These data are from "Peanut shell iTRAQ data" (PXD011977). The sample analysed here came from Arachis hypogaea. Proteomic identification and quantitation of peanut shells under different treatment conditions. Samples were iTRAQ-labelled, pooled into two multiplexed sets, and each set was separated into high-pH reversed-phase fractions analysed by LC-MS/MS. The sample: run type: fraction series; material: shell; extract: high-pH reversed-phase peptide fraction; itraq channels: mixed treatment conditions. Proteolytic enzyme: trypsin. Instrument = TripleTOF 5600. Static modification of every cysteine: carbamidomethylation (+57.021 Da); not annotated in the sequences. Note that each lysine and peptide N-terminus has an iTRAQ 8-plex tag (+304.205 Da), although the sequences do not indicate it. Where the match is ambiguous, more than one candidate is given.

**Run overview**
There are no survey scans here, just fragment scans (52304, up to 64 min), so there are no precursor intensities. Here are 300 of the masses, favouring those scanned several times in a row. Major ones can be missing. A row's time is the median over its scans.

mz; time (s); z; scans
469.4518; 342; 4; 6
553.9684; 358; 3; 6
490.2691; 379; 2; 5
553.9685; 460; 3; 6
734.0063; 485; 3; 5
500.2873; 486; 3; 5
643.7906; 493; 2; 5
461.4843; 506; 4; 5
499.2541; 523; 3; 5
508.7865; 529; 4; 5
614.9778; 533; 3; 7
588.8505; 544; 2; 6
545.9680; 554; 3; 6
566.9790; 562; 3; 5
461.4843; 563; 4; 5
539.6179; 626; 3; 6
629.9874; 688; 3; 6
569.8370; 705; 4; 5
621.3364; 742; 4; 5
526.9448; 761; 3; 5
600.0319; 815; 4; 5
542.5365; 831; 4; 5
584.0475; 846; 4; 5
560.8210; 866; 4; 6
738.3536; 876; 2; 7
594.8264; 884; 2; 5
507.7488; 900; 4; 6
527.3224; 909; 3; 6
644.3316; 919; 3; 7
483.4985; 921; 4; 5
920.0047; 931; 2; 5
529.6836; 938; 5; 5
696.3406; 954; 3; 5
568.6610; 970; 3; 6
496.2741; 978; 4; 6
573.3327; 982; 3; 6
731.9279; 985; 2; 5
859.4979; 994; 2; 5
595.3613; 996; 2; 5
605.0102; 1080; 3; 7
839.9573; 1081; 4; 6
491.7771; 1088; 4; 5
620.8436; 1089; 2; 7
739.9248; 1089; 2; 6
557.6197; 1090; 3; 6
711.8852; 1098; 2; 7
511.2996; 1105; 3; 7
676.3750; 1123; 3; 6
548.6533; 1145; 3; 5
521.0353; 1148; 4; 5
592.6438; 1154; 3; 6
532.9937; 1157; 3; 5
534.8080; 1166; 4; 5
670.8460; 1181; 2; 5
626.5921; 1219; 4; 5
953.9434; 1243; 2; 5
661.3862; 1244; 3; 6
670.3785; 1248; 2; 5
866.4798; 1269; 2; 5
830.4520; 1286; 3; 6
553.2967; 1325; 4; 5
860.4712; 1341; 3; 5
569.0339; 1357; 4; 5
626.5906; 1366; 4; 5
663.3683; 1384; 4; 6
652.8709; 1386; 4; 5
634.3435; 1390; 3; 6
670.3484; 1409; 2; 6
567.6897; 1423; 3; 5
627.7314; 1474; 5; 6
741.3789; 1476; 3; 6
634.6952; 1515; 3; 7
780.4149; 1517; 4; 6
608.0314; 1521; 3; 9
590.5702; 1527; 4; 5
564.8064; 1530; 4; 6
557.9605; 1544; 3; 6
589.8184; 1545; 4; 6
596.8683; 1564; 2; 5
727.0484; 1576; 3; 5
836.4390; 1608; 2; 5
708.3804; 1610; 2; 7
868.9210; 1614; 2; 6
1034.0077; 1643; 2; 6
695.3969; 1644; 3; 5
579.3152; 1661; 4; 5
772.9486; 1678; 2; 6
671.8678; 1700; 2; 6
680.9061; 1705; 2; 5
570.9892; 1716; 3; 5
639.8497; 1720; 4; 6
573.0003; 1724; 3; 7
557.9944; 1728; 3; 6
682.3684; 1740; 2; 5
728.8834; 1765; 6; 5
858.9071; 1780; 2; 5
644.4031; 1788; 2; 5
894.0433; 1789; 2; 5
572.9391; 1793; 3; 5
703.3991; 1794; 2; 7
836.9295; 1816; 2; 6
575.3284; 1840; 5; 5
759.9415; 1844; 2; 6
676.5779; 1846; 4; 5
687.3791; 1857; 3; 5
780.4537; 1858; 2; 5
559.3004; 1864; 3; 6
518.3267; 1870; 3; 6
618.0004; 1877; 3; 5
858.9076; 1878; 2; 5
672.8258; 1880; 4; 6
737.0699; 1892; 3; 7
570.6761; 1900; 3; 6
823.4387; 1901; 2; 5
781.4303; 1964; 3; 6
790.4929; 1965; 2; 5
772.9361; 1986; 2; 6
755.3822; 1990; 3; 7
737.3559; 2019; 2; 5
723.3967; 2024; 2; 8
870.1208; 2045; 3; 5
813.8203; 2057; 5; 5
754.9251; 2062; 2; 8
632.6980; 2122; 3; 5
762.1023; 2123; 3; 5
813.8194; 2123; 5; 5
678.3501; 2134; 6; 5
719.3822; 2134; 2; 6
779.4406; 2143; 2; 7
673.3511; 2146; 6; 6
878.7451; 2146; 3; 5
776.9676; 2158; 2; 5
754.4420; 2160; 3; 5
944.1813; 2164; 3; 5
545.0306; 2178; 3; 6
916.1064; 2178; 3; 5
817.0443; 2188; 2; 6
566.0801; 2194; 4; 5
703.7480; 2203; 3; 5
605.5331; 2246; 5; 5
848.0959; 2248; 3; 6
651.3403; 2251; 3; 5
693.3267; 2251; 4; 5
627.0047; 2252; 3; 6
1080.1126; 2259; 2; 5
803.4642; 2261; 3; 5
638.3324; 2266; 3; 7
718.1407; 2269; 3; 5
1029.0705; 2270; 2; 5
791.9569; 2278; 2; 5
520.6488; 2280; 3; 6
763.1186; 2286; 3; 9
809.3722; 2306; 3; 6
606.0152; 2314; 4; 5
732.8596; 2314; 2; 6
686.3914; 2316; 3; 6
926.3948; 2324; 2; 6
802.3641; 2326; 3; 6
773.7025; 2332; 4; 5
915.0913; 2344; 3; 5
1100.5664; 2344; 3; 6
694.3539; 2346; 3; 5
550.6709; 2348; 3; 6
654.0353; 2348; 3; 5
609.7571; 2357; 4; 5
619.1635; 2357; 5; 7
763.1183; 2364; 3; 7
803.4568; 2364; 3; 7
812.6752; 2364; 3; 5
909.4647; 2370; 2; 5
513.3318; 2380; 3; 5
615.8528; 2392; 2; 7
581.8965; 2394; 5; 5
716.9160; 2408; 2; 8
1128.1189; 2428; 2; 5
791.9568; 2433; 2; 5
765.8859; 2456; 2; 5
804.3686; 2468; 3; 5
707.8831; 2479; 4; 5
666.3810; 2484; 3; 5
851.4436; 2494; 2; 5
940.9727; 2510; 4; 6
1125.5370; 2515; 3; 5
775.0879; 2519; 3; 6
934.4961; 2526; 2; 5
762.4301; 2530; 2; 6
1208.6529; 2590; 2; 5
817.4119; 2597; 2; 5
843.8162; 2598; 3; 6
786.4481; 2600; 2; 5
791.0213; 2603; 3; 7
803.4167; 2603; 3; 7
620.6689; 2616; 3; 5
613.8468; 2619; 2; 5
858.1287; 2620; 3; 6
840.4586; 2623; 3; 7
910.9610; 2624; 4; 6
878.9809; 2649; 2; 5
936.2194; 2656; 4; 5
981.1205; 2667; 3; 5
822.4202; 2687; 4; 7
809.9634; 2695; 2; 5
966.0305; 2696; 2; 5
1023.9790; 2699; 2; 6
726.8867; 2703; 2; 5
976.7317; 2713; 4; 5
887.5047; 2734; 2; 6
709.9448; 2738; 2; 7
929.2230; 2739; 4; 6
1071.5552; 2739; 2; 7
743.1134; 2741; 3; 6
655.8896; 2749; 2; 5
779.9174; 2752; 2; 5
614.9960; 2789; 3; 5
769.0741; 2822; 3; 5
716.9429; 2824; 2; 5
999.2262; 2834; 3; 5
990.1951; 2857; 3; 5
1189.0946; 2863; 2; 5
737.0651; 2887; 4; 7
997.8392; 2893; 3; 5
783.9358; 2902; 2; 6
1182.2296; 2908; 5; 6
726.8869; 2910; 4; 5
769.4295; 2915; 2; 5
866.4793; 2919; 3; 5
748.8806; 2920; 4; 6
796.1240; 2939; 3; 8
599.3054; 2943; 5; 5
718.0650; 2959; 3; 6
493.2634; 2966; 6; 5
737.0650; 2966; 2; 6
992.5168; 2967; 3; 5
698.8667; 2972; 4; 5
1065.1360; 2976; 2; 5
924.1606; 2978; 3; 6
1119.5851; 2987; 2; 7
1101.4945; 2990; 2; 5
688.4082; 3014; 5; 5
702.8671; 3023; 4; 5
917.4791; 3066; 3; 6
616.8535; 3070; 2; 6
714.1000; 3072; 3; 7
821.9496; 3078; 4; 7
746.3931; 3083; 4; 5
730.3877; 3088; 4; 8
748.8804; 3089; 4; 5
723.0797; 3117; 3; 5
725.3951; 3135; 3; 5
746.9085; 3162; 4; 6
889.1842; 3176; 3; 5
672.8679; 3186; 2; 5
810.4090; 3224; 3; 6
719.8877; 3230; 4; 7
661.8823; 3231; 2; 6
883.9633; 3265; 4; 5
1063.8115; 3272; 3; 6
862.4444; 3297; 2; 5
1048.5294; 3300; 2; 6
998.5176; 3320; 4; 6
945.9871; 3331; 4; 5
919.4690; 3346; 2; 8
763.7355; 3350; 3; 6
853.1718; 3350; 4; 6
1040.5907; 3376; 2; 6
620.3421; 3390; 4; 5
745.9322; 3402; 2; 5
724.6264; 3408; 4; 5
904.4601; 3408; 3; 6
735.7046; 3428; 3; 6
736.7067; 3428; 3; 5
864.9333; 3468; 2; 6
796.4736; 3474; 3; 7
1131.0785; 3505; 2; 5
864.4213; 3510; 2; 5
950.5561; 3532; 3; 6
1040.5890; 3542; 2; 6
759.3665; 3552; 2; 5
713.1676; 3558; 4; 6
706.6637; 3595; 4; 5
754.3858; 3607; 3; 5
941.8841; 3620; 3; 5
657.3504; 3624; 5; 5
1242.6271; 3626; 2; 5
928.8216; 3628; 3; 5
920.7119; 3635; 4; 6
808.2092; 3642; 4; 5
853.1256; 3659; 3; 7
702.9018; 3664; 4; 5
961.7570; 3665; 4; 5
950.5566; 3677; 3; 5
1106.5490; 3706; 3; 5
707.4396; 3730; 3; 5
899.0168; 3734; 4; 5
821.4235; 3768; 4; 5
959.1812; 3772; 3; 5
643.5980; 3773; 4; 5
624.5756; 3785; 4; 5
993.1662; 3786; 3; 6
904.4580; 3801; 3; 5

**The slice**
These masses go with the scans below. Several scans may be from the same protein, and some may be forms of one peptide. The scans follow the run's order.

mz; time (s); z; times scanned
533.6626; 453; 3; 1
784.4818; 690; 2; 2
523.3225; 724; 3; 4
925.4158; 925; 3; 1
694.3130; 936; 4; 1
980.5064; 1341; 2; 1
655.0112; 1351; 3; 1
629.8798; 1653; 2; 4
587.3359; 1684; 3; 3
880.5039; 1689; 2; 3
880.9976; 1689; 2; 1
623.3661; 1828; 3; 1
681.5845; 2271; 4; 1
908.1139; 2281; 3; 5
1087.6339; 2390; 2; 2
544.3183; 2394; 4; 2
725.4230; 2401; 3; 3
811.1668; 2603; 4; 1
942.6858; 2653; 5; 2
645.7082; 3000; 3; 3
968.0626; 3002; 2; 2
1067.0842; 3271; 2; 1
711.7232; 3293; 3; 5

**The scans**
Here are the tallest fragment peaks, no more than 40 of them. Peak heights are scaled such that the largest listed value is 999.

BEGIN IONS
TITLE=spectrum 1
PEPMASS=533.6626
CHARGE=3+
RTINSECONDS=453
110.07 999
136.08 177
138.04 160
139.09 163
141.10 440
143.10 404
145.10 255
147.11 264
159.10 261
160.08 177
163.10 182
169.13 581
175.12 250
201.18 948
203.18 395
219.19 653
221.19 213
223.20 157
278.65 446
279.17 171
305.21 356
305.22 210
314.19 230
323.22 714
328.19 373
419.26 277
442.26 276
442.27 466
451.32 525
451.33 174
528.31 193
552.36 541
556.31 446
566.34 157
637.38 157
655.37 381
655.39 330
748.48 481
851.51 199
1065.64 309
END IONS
Fragment ions:
  451.32 y1 +K
  552.36 y2 +T
  748.48 y4 +PV
  442.27 b1 +H
  556.31 b2 +N
  278.65 b2(2+)
  655.37 b3 +V
  328.19 b3(2+)
  851.51 b5 +PV
  528.31 a2
  110.07 imm(H)
Candidate: HNVPVPVTK
Confidence in the match: confident, 99%
Other candidates: -

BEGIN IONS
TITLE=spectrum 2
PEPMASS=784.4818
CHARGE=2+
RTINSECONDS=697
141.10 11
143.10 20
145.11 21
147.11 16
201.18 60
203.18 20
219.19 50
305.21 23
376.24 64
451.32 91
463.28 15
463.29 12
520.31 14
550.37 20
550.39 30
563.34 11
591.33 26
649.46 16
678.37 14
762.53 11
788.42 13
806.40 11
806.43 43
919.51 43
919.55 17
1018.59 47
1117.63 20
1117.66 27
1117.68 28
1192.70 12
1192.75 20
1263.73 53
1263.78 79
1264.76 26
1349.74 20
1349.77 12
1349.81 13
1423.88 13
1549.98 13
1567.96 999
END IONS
Fragment ions:
  451.32 y1 +K
  550.39 y2 +V
  649.46 y3 +V
  762.53 y4 +L
  376.24 b1 +A
  463.28 b2 +S
  520.31 b3 +G
  591.33 b4 +A
  678.37 b5 +S
  806.43 b6 +Q
  919.51 b7 +L
  1018.59 b8 +V
  1117.66 b9 +V
  788.42 b6-H2O
  1567.96 precursor
Candidate: ASGASQLVVK
Confidence in the match: confident, 99%
Other candidates: -

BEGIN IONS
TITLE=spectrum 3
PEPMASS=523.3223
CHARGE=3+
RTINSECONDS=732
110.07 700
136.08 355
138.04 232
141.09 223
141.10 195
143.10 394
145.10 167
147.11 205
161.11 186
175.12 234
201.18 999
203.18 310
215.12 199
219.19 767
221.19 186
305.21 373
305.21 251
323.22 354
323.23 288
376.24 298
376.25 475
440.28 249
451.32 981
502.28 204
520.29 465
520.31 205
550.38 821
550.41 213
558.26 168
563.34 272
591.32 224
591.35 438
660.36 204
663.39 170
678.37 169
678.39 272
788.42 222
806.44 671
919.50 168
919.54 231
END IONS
Same neutral mass as scan 2, at another charge. Recurring here: scan 2's b1, b3, b4, b5, b6, b7, y1 and y2.
Fragment ions:
  451.32 y1 +K
  550.38 y2 +V
  376.25 b1 +A
  520.31 b3 +SG
  591.35 b4 +A
  678.37 b5 +S
  806.44 b6 +Q
  919.50 b7 +L
  660.36 b5-H2O
  788.42 b6-H2O
  305.21 whole tag
Candidate: ASGASQLVVK
Confidence in the match: confident, 99%
Other candidates: -

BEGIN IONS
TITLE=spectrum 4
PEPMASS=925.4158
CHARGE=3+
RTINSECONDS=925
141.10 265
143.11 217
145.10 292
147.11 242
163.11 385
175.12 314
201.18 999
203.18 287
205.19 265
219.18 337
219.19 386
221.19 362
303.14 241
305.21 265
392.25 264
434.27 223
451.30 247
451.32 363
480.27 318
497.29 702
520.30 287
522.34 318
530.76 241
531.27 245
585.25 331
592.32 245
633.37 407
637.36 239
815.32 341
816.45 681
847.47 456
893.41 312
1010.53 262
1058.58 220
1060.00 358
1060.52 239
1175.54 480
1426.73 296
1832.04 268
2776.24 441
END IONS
Fragment ions:
  175.12 y1 +R
  497.29 y4 +PPQ
  816.45 y6 +YR
  1060.52 y8 +ED
  530.76 y8(2+)
  1175.54 y9 +D
  392.25 b1 +S
  520.30 b3 +GA
  847.47 b6 +LVD
  1010.53 b7 +Y
  480.27 y4-NH3
Candidate: SGALVDYDDDEDDEDYRPPQR
Confidence in the match: fairly confident, 90%
Other candidates: -

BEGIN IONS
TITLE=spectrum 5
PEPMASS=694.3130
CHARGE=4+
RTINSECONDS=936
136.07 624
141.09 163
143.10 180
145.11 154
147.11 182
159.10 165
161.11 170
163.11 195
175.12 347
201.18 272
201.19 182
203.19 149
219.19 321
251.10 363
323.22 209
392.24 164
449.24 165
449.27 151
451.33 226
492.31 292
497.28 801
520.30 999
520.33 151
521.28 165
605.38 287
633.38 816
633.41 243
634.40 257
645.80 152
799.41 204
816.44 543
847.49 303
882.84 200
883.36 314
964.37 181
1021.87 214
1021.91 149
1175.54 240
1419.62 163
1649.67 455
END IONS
The same neutral mass as scan 4, in a different charge state and at about the same time. Recurring here: scan 4's b1, b3, b6, y1, y4, y6 and y9.
Fragment ions:
  175.12 y1 +R
  497.28 y4 +PPQ
  816.44 y6 +YR
  1175.54 y9 +DED
  645.80 y10(2+) +D
  1419.62 y11 +E
  1649.67 y13 +DD
  882.84 y14(2+) +D
  964.37 y15(2+) +Y
  1021.91 y16(2+) +D
  392.24 b1 +S
  449.27 b2 +G
  520.30 b3 +A
  633.38 b4 +L
  847.49 b6 +VD
  799.41 y6-NH3
  492.31 a3
  136.07 imm(Y)
Candidate: SGALVDYDDDEDDEDYRPPQR
Confidence in the match: confident, 99%
Other candidates: -

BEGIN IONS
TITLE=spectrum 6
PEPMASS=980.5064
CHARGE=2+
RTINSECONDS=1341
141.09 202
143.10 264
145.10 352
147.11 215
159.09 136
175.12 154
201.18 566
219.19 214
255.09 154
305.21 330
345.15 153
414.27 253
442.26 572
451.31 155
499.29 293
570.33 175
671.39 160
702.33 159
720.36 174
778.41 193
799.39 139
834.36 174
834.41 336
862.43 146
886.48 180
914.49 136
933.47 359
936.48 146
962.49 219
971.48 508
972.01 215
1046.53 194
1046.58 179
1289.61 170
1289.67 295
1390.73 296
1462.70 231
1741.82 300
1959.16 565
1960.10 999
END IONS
Fragment ions:
  933.47 y9
  1046.53 y10 +L
  442.26 b1 +H
  499.29 b2 +G
  570.33 b3 +A
  671.39 b4 +T
  914.49 b6 +GW
  702.33 y7-H2O
  414.27 a1
  972.01 precursor-NH3(2+)
  345.15 internal-TGW
Candidate: HGATGWLVNTGWSGGR
Confidence in the match: fairly confident, 90%
Other candidates: -

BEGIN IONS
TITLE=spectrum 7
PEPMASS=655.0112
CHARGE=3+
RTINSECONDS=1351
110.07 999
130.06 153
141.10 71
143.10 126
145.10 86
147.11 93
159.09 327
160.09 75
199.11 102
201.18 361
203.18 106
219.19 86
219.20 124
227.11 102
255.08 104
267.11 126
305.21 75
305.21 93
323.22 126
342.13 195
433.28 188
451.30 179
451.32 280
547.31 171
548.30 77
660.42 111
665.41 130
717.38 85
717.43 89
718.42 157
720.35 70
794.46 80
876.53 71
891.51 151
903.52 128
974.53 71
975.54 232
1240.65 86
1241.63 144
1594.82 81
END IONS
Fragment ions:
  720.35 y7
  1240.65 b9
  110.07 imm(H)
  159.09 imm(W)
  160.09 imm(W) 13C
Candidate: HGATGWLVNTGWSGGR selected as M+3
Confidence in the match: tentative, 40%
Other candidates: -

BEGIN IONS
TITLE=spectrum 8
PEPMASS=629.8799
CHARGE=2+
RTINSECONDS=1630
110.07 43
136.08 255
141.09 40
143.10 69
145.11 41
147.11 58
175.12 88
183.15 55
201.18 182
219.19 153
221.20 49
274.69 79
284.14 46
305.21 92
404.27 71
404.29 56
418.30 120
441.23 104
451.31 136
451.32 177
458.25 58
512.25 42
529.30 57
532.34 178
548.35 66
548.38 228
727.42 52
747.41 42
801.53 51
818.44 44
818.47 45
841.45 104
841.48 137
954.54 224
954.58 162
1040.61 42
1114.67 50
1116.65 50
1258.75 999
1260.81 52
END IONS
Fragment ions:
  175.12 y1 +R
  458.25 y3 +PW
  529.30 y4 +A
  727.42 y6 +VV
  841.48 y7 +N
  418.30 b1 +L
  532.34 b2 +N
  801.53 b5 +VVA
  441.23 y3-NH3
  512.25 y4-NH3
Candidate: LNVVAPWR
Confidence in the match: confident, 99%
Other candidates: -

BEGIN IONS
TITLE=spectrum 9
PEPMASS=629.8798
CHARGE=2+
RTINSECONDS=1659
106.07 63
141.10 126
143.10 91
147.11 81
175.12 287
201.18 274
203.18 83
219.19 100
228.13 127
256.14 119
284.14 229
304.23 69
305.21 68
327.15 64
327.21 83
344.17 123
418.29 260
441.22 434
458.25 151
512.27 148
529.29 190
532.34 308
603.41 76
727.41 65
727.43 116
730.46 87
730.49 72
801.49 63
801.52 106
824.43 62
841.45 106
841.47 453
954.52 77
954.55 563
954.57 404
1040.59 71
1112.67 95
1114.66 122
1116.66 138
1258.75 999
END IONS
Same precursor as scan 8 and at about the same time. The peaks in common include that scan's b1, b2, b5, y1, y3, y4, y6 and y7.
Fragment ions:
  175.12 y1 +R
  458.25 y3 +PW
  529.29 y4 +A
  727.43 y6 +VV
  841.47 y7 +N
  418.29 b1 +L
  532.34 b2 +N
  730.49 b4 +VV
  801.52 b5 +A
  344.17 y2-NH3
  441.22 y3-NH3
  512.27 y4-NH3
  824.43 y7-NH3
  603.41 a3
Candidate: LNVVAPWR
Confidence in the match: confident, 99%
Other candidates: -

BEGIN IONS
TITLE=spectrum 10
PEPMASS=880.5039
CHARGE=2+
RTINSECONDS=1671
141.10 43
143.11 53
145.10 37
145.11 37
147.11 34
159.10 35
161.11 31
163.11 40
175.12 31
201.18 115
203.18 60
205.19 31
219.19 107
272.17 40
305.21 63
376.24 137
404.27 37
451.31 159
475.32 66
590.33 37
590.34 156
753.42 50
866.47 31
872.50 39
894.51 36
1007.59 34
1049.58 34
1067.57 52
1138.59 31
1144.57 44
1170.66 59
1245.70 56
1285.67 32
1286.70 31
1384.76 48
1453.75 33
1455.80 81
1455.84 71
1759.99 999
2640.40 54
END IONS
Fragment ions:
  451.31 y1 +K
  894.51 y5
  1007.59 y6 +L
  1170.66 y7 +Y
  1285.67 y8 +D
  1384.76 y9 +V
  376.24 b1 +A
  475.32 b2 +V
  590.34 b3 +D
  753.42 b4 +Y
  866.47 b5 +L
  1067.57 b7 +NS
  1759.99 precursor
  305.21 whole tag
Candidate: AVDYLNSLEK
Confidence in the match: confident, 99%
Other candidates: -

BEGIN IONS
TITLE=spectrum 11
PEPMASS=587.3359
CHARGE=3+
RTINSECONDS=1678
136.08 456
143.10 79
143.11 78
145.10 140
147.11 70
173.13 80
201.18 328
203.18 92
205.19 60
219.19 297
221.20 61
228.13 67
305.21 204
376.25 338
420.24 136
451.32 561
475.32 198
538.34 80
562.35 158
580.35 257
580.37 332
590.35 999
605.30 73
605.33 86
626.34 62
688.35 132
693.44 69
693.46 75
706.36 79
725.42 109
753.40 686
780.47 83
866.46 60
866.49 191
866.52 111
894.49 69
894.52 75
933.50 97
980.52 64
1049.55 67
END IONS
Same neutral mass as scan 10, in a different charge state and at about the same time. Recurring here: scan 10's b1, b2, b3, b4, b5, y1 and y5.
Fragment ions:
  451.32 y1 +K
  580.37 y2 +E
  693.44 y3 +L
  780.47 y4 +S
  894.52 y5 +N
  376.25 b1 +A
  475.32 b2 +V
  590.35 b3 +D
  753.40 b4 +Y
  866.49 b5 +L
  980.52 b6 +N
  1049.55 b7-H2O
  562.35 a3
  228.13 internal-LN
  136.08 imm(Y)
  305.21 whole tag
Candidate: AVDYLNSLEK
Confidence in the match: confident, 99%
Other candidates: -

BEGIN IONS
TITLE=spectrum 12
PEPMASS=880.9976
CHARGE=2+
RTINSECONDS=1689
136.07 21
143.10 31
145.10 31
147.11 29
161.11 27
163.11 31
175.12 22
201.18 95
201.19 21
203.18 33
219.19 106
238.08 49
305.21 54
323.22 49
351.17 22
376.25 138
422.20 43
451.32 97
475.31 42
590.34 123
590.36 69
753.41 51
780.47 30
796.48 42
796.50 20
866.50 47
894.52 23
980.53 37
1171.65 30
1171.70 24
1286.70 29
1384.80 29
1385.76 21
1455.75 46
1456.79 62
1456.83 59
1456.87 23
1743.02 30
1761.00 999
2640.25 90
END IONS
Fragment ions:
  451.32 y1 +K
  780.47 y4 +SLE
  894.52 y5 +N
  376.25 b1 +A
  475.31 b2 +V
  590.34 b3 +D
  753.41 b4 +Y
  866.50 b5 +L
  980.53 b6 +N
  136.07 imm(Y)
  305.21 whole tag
Candidate: AVDYLNSLEK selected as M+1
Confidence in the match: tentative, 45%
Other candidates: AVDYLN(+0.98)SLEK, doubtful, 35%

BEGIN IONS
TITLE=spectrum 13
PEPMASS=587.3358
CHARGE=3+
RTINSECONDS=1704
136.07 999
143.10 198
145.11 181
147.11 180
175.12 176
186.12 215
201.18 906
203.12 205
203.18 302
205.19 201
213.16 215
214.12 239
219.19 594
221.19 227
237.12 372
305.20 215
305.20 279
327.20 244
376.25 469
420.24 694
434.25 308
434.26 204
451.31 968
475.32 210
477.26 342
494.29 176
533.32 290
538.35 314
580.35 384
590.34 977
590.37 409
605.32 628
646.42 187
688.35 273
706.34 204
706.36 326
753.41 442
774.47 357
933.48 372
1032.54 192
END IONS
The same precursor as scan 11 and at about the same time. Shared peaks include that scan's b1, b2, b3, b4 and y1.
Fragment ions:
  451.31 y1 +K
  580.35 y2 +E
  376.25 b1 +A
  475.32 b2 +V
  590.34 b3 +D
  753.41 b4 +Y
  136.07 imm(Y)
Candidate: AVDYLNSLEK
Confidence in the match: confident, 99%
Other candidates: -

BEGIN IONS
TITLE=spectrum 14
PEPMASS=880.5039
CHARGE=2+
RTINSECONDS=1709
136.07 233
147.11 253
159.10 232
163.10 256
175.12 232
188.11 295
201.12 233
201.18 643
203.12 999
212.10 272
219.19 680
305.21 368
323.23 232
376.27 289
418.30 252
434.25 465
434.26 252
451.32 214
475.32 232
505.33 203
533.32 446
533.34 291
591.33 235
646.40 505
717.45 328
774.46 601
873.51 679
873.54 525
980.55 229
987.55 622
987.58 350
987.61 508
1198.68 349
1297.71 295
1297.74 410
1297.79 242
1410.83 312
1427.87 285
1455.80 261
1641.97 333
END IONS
Fragment ions:
  451.32 y1 +K
  475.32 b2 +AV
  980.55 b6
  136.07 imm(Y)
  305.21 whole tag
Candidate: AVDYLNSLEK
Confidence in the match: fairly confident, 90%
Other candidates: -

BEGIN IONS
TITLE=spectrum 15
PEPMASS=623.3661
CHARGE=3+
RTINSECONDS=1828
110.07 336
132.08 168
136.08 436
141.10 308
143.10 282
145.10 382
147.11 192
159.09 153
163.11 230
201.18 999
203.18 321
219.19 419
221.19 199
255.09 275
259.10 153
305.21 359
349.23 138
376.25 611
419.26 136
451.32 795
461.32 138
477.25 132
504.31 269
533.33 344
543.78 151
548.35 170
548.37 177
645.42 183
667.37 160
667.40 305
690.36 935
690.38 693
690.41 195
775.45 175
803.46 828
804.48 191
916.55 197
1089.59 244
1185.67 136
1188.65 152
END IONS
Fragment ions:
  451.32 y1 +K
  667.40 y3 +SE
  533.33 y7(2+)
  376.25 b1 +A
  504.31 b2 +Q
  690.38 b4 +AD
  803.46 b5 +L
  916.55 b6 +I
Candidate: AQADLIATLSEK
Confidence in the match: confident, 99%
Other candidates: -

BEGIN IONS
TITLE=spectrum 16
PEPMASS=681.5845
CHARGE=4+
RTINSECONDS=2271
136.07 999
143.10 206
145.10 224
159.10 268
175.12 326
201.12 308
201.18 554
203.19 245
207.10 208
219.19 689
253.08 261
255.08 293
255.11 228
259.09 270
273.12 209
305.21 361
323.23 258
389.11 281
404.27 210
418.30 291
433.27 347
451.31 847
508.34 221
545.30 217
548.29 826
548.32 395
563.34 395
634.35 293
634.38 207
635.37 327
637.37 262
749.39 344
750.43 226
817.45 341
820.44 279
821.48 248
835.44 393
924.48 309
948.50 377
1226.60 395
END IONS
Fragment ions:
  175.12 y1 +R
  563.34 y5
  634.38 y6 +A
  749.39 y7 +D
  820.44 y8 +A
  948.50 y9 +Q
  1226.60 y11 +YD
  433.27 b1 +Q
  548.29 b2 +D
  835.44 b5 +ISS
  817.45 b5-H2O
  136.07 imm(Y)
  305.21 whole tag
Candidate: QDISSFESGQIYDQADAAGFIR selected as M+1
Confidence in the match: fairly confident, 85%
Other candidates: -

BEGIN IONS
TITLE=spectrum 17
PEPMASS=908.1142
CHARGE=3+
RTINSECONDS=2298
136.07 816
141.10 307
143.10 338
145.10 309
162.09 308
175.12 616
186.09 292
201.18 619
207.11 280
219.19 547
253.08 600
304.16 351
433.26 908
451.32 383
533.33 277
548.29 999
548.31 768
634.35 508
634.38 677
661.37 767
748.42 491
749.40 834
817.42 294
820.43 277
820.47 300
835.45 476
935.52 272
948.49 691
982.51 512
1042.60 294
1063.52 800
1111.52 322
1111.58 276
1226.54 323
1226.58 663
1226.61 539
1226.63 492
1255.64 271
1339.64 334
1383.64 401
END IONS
Fragment ions:
  175.12 y1 +R
  634.38 y6
  749.40 y7 +D
  820.43 y8 +A
  948.49 y9 +Q
  1063.52 y10 +D
  1226.58 y11 +Y
  1339.64 y12 +I
  433.26 b1 +Q
  748.42 b4 +DIS
  835.45 b5 +S
  982.51 b6 +F
  1111.58 b7 +E
  817.42 b5-H2O
  186.09 internal-GQ
Candidate: QDISSFESGQIYDQADAAGFIR
Confidence in the match: confident, 99%
Other candidates: -

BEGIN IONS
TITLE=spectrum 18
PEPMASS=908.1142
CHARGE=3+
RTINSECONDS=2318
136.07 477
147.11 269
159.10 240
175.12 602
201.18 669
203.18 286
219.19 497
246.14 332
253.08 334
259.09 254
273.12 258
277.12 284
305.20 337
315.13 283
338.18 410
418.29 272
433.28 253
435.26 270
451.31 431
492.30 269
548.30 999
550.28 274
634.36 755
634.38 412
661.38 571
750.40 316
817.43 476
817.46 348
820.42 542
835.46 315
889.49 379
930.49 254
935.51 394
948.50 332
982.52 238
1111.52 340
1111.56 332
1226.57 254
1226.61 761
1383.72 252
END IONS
The same precursor as scan 17 and at about the same time. Shared peaks include scan 17's b5, b6, b7, y1, y8, y9 and y11.
Fragment ions:
  175.12 y1 +R
  492.30 y4 +GFI
  634.36 y6 +AA
  820.42 y8 +AD
  948.50 y9 +Q
  1226.57 y11 +YD
  433.28 b1 +Q
  548.30 b2 +D
  661.38 b3 +I
  835.46 b5 +SS
  982.52 b6 +F
  1111.56 b7 +E
  930.49 y9-H2O
  817.43 b5-H2O
  277.12 internal-FE
  136.07 imm(Y)
Candidate: QDISSFESGQIYDQADAAGFIR
Confidence in the match: confident, 99%
Other candidates: -

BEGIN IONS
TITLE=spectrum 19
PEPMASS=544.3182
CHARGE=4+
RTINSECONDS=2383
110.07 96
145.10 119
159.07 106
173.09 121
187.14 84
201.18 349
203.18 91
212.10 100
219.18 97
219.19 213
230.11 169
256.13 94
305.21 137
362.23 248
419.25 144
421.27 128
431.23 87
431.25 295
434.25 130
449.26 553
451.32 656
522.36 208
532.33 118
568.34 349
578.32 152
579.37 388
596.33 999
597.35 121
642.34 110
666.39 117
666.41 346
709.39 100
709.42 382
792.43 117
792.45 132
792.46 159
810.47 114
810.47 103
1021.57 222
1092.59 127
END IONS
Fragment ions:
  451.32 y1 +K
  522.36 y2 +A
  579.37 y3 +G
  666.41 y4 +S
  362.23 b1 +G
  449.26 b2 +S
  596.33 b3 +F
  709.42 b4 +I
  810.47 b5 +T
  431.25 b2-H2O
  578.32 b3-H2O
  792.46 b5-H2O
  1021.57 b8-H2O
  1092.59 b9-H2O
  421.27 a2
  568.34 a3
  212.10 internal-ATG-H2O
  230.11 internal-ATG
Candidate: GSFITATGALATLSGAK
Confidence in the match: confident, 99%
Other candidates: -

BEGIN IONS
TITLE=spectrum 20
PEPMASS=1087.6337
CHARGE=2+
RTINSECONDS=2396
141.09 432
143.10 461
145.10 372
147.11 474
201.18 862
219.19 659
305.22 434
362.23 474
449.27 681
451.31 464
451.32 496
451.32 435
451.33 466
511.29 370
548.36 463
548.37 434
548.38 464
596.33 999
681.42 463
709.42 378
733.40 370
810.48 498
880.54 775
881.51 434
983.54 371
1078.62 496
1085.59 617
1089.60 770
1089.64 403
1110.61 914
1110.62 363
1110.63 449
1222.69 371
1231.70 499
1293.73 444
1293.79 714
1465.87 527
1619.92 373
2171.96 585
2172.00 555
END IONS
Same neutral mass as scan 19, in a different charge state and at about the same time. The peaks in common include scan 19's b1, b2, b3, b4 and y1.
Fragment ions:
  451.32 y1 +K
  880.54 y6
  1293.79 y11
  1465.87 y13 +TA
  362.23 b1 +G
  449.27 b2 +S
  596.33 b3 +F
  709.42 b4 +I
  881.51 b6 +TA
  1110.61 b9 +TGA
  681.42 a4
  1078.62 precursor-H2O(2+)
Candidate: GSFITATGALATLSGAK
Confidence in the match: confident, 99%
Other candidates: -

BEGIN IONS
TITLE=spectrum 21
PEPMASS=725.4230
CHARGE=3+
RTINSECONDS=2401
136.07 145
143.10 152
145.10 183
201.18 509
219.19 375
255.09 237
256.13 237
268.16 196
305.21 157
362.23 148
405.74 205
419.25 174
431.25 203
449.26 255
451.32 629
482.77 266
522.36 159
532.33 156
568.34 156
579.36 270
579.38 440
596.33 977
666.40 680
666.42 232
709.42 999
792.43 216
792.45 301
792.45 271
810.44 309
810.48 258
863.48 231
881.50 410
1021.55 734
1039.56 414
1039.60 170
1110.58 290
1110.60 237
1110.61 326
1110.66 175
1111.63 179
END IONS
Same neutral mass as scan 19, in a different charge state and at about the same time. Shared peaks include that scan's b1, b3, b4, b5, y1, y2, y3 and y4.
Fragment ions:
  451.32 y1 +K
  522.36 y2 +A
  579.38 y3 +G
  666.40 y4 +S
  568.34 y9(2+)
  362.23 b1 +G
  596.33 b3 +SF
  709.42 b4 +I
  810.48 b5 +T
  881.50 b6 +A
  1039.56 b8 +TG
  1110.61 b9 +A
  431.25 b2-H2O
  792.45 b5-H2O
  863.48 b6-H2O
  1021.55 b8-H2O
  305.21 whole tag
Candidate: GSFITATGALATLSGAK
Confidence in the match: confident, 99%
Other candidates: -

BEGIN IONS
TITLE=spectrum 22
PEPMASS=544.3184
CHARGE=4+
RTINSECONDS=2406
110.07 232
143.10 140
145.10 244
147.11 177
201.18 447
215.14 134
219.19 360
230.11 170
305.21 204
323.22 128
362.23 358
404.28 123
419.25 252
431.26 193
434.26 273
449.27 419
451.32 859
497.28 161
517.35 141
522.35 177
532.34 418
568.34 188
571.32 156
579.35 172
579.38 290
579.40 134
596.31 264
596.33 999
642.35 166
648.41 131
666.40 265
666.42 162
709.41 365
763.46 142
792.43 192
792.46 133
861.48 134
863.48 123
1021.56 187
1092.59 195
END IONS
Same precursor as scan 19 and at about the same time. Shared peaks include scan 19's b1, b2, b3, b4, y1, y2, y3 and y4.
Fragment ions:
  451.32 y1 +K
  522.35 y2 +A
  579.38 y3 +G
  666.40 y4 +S
  362.23 b1 +G
  449.27 b2 +S
  596.33 b3 +F
  709.41 b4 +I
  431.26 b2-H2O
  792.46 b5-H2O
  863.48 b6-H2O
  1021.56 b8-H2O
  1092.59 b9-H2O
  568.34 a3
  215.14 internal-IT
  230.11 internal-ATG
  305.21 whole tag
Candidate: GSFITATGALATLSGAK
Confidence in the match: confident, 99%
Other candidates: -

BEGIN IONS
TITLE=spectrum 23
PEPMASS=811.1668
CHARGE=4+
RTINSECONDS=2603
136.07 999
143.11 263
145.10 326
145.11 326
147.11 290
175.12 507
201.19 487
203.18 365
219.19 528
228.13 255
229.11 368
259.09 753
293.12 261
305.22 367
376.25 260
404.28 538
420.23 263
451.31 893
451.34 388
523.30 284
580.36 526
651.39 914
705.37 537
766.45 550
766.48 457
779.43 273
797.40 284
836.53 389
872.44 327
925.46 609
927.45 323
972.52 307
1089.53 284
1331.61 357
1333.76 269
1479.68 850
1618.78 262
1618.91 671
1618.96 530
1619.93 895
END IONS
Fragment ions: no ion series assigned
Candidate: no peptide assigned

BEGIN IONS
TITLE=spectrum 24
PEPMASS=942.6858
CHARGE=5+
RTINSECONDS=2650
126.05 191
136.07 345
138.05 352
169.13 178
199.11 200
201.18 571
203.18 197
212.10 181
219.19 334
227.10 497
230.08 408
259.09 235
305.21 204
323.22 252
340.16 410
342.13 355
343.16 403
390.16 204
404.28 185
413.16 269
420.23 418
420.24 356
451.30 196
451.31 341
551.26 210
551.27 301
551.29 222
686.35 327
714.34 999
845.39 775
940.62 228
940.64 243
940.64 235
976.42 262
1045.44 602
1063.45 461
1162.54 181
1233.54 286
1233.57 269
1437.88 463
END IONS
Fragment ions:
  451.31 y1 +K
  940.64 y3 +GK
  1437.88 y8
  420.24 b1 +D
  551.27 b2 +M
  714.34 b3 +Y
  845.39 b4 +M
  976.42 b5 +M
  1063.45 b6 +S
  1162.54 b7 +V
  1233.57 b8 +A
  1045.44 b6-H2O
  686.35 a3
  199.11 internal-PE-CO
  212.10 internal-PN
  227.10 internal-PE
  342.13 internal-PED
  413.16 internal-APED
  136.07 imm(Y)
Candidate: DMYMMSVAPEDAPNQPEYVEIGIESGLPVSVN(+0.98)GKK selected as M+1
Confidence in the match: leaning, 75%
Other candidates: DMYMMSVAPEDAPN(+0.98)QPEYVEIGIESGLPVSVN(+0.98)GKK, doubtful, 10%

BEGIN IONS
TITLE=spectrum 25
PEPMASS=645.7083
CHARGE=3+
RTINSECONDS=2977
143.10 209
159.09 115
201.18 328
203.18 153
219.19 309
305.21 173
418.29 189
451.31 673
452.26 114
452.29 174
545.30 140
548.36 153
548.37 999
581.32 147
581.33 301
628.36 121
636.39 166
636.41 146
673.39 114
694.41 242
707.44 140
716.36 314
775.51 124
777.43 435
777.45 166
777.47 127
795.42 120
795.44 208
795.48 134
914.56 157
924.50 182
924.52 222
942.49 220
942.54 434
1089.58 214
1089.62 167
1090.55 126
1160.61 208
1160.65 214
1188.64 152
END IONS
Fragment ions:
  451.31 y1 +K
  548.37 y2 +P
  775.51 y4 +LN
  452.29 b1 +F
  581.33 b2 +E
  694.41 b3 +L
  795.44 b4 +T
  942.54 b5 +F
  1089.58 b6 +F
  1160.61 b7 +A
  777.45 b4-H2O
  924.52 b5-H2O
  305.21 whole tag
Candidate: FELTFFALNPK
Confidence in the match: confident, 99%
Other candidates: -

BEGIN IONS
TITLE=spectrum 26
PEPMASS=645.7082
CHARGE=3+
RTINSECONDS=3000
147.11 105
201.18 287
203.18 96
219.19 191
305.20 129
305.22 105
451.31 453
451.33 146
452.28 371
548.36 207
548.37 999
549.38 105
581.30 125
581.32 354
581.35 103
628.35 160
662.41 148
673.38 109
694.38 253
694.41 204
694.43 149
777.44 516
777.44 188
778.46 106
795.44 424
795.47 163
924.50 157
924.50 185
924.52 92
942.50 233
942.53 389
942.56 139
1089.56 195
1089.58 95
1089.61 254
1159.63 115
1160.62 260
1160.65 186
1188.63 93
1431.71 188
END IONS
Same precursor as scan 25 and at about the same time. The peaks in common include scan 25's b2, b3, b4, b5, b6, b7, y1 and y2.
Fragment ions:
  451.31 y1 +K
  548.37 y2 +P
  662.41 y3 +N
  452.28 b1 +F
  581.32 b2 +E
  694.41 b3 +L
  795.44 b4 +T
  942.53 b5 +F
  1089.58 b6 +F
  1160.62 b7 +A
  777.44 b4-H2O
  924.50 b5-H2O
Candidate: FELTFFALNPK
Confidence in the match: confident, 99%
Other candidates: -

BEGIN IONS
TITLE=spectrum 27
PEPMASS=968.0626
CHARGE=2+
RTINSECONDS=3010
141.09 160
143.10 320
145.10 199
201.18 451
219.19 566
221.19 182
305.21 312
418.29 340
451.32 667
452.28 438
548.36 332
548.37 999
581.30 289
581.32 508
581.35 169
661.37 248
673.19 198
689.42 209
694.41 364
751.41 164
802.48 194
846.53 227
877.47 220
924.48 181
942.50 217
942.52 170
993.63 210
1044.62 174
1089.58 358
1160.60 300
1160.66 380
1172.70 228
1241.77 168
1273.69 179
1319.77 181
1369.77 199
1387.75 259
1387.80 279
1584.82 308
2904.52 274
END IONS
The same neutral mass as scan 25, in a different charge state. Recurring here: that scan's b1, b2, b3, b5, y1 and y2.
Fragment ions:
  451.32 y1 +K
  548.37 y2 +P
  846.53 y5 +ALN
  452.28 b1 +F
  581.32 b2 +E
  694.41 b3 +L
  942.52 b5 +TF
  1387.75 b9
Candidate: FELTFFALNPK
Confidence in the match: confident, 99%
Other candidates: -

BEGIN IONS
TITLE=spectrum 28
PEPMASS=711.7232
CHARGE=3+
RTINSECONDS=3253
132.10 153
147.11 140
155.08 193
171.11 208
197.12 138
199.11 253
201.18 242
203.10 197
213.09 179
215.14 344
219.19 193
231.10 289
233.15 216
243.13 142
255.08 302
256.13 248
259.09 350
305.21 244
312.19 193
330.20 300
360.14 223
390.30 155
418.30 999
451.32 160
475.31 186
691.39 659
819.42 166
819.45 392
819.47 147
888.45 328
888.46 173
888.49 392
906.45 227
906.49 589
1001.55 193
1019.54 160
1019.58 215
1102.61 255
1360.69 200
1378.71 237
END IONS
Fragment ions:
  132.10 y1 +L
  233.15 y2 +T
  330.20 y3 +P
  418.30 b1 +I
  475.31 b2 +G
  691.39 b4 +TD
  819.45 b5 +Q
  906.49 b6 +S
  1019.58 b7 +L
  1378.71 b10 +TEE
  215.14 y2-H2O
  312.19 y3-H2O
  888.46 b6-H2O
  1001.55 b7-H2O
  1102.61 b8-H2O
  1360.69 b10-H2O
  390.30 a1
  155.08 internal-GP
  171.11 internal-PT-CO
  199.11 internal-PT
  203.10 internal-TE-CO
  213.09 internal-TE-H2O
  231.10 internal-TE
  243.13 internal-EI
  256.13 internal-GPT
  259.09 internal-EE
Candidate: IGTDQSLTEEILAAGPTL
Confidence in the match: confident, 99%
Other candidates: -

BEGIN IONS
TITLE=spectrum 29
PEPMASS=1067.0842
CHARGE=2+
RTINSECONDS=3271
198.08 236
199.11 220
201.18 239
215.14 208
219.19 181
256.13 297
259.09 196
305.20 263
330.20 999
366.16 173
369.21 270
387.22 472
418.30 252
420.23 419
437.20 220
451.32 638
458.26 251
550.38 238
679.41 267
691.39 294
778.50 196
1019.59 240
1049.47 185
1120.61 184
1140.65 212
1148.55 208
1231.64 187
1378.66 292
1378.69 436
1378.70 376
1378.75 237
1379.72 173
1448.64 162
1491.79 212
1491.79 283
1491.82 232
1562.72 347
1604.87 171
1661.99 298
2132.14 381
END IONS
The same neutral mass as scan 28, in a different charge state and at about the same time. Shared peaks include scan 28's b1, b4, b10 and y3.
Fragment ions:
  330.20 y3 +PTL
  387.22 y4 +G
  458.26 y5 +A
  418.30 b1 +I
  691.39 b4 +GTD
  1120.61 b8
  1378.70 b10 +EE
  1491.79 b11 +I
  1604.87 b12 +L
  215.14 y2-H2O
  369.21 y4-H2O
  1231.64 b9-H2O
  256.13 internal-GPT
Candidate: IGTDQSLTEEILAAGPTL
Confidence in the match: confident, 99%
Other candidates: -

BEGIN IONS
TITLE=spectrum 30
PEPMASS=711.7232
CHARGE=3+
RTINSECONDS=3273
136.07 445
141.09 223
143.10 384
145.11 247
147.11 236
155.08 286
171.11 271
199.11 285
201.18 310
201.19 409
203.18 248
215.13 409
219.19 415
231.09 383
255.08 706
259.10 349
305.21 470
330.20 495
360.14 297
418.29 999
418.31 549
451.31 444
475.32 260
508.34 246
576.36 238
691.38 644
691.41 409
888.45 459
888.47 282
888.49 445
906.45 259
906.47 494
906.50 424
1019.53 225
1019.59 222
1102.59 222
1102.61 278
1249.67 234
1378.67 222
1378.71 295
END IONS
The same precursor as scan 28 and at about the same time. The peaks in common include that scan's b1, b2, b4, b6, b7, b10 and y3.
Fragment ions:
  330.20 y3 +PTL
  418.29 b1 +I
  475.32 b2 +G
  576.36 b3 +T
  691.41 b4 +D
  906.47 b6 +QS
  1019.59 b7 +L
  1249.67 b9 +TE
  1378.71 b10 +E
  215.13 y2-H2O
  888.47 b6-H2O
  1102.61 b8-H2O
Candidate: IGTDQSLTEEILAAGPTL
Confidence in the match: confident, 99%
Other candidates: -

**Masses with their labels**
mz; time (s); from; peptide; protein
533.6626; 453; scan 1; HNVPVPVTK; argininosuccinate synthase (A0A444ZK96)
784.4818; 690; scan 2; ASGASQLVVK; argininosuccinate synthase (A0A444ZK96)
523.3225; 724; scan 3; ASGASQLVVK; argininosuccinate synthase (A0A444ZK96)
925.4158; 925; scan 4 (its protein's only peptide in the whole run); SGALVDYDDDEDDEDYRPPQR; Uncharacterized protein (A0A444WPW3) (rests on one peptide)
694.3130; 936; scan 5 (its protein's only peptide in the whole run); SGALVDYDDDEDDEDYRPPQR; Uncharacterized protein (A0A444WPW3) (rests on one peptide)
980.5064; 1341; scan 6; HGATGWLVNTGWSGGR; phosphoenolpyruvate carboxykinase (ATP) (A0A445BU86)
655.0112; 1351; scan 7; HGATGWLVNTGWSGGR selected as M+3 (only a guess); phosphoenolpyruvate carboxykinase (ATP) (A0A445BU86), if the peptide is right
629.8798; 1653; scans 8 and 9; LNVVAPWR; argininosuccinate synthase (A0A444ZK96)
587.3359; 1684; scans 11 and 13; AVDYLNSLEK; phosphoenolpyruvate carboxykinase (ATP) (A0A445BU86)
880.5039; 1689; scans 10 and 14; AVDYLNSLEK; phosphoenolpyruvate carboxykinase (ATP) (A0A445BU86)
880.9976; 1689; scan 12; AVDYLNSLEK selected as M+1 (uncertain); phosphoenolpyruvate carboxykinase (ATP) (A0A445BU86)
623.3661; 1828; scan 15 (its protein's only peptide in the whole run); AQADLIATLSEK; Probable alanine--tRNA ligase, chloroplastic (A0A445CX28) (rests on one peptide)
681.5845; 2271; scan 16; QDISSFESGQIYDQADAAGFIR selected as M+1; argininosuccinate synthase (A0A444ZK96)
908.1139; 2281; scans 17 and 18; QDISSFESGQIYDQADAAGFIR; argininosuccinate synthase (A0A444ZK96)
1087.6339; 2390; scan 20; GSFITATGALATLSGAK; phosphoenolpyruvate carboxykinase (ATP) (A0A445BU86)
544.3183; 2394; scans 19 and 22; GSFITATGALATLSGAK; phosphoenolpyruvate carboxykinase (ATP) (A0A445BU86)
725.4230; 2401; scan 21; GSFITATGALATLSGAK; phosphoenolpyruvate carboxykinase (ATP) (A0A445BU86)
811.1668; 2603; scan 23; unknown; -
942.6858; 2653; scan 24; DMYMMSVAPEDAPNQPEYVEIGIESGLPVSVN(+0.98)GKK selected as M+1 (uncertain); argininosuccinate synthase (A0A444ZK96)
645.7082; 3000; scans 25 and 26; FELTFFALNPK; argininosuccinate synthase (A0A444ZK96)
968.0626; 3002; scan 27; FELTFFALNPK; argininosuccinate synthase (A0A444ZK96)
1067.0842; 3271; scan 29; IGTDQSLTEEILAAGPTL; phosphoenolpyruvate carboxykinase (ATP) (A0A445BU86)
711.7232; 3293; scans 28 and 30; IGTDQSLTEEILAAGPTL; phosphoenolpyruvate carboxykinase (ATP) (A0A445BU86)

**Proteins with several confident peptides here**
- Scans 1, 2, 3, 8, 9, 16, 17, 18, 24, 25, 26 and 27: 6 peptides of argininosuccinate synthase (Ahy_B04g071220, A0A444ZK96). These scans cover residues 135-144, 214-232, 249-257, 287-321 and 449-470 of its 486 residues.
- Scans 6, 10, 11, 12, 13, 14, 19, 20, 21, 22, 28, 29 and 30: 4 peptides of phosphoenolpyruvate carboxykinase (ATP) (Ahy_A08g038631, A0A445BU86). These scans cover residues 182-198, 241-250, 585-600 and 686-703 of its 703 residues. Scan 7 may belong here too.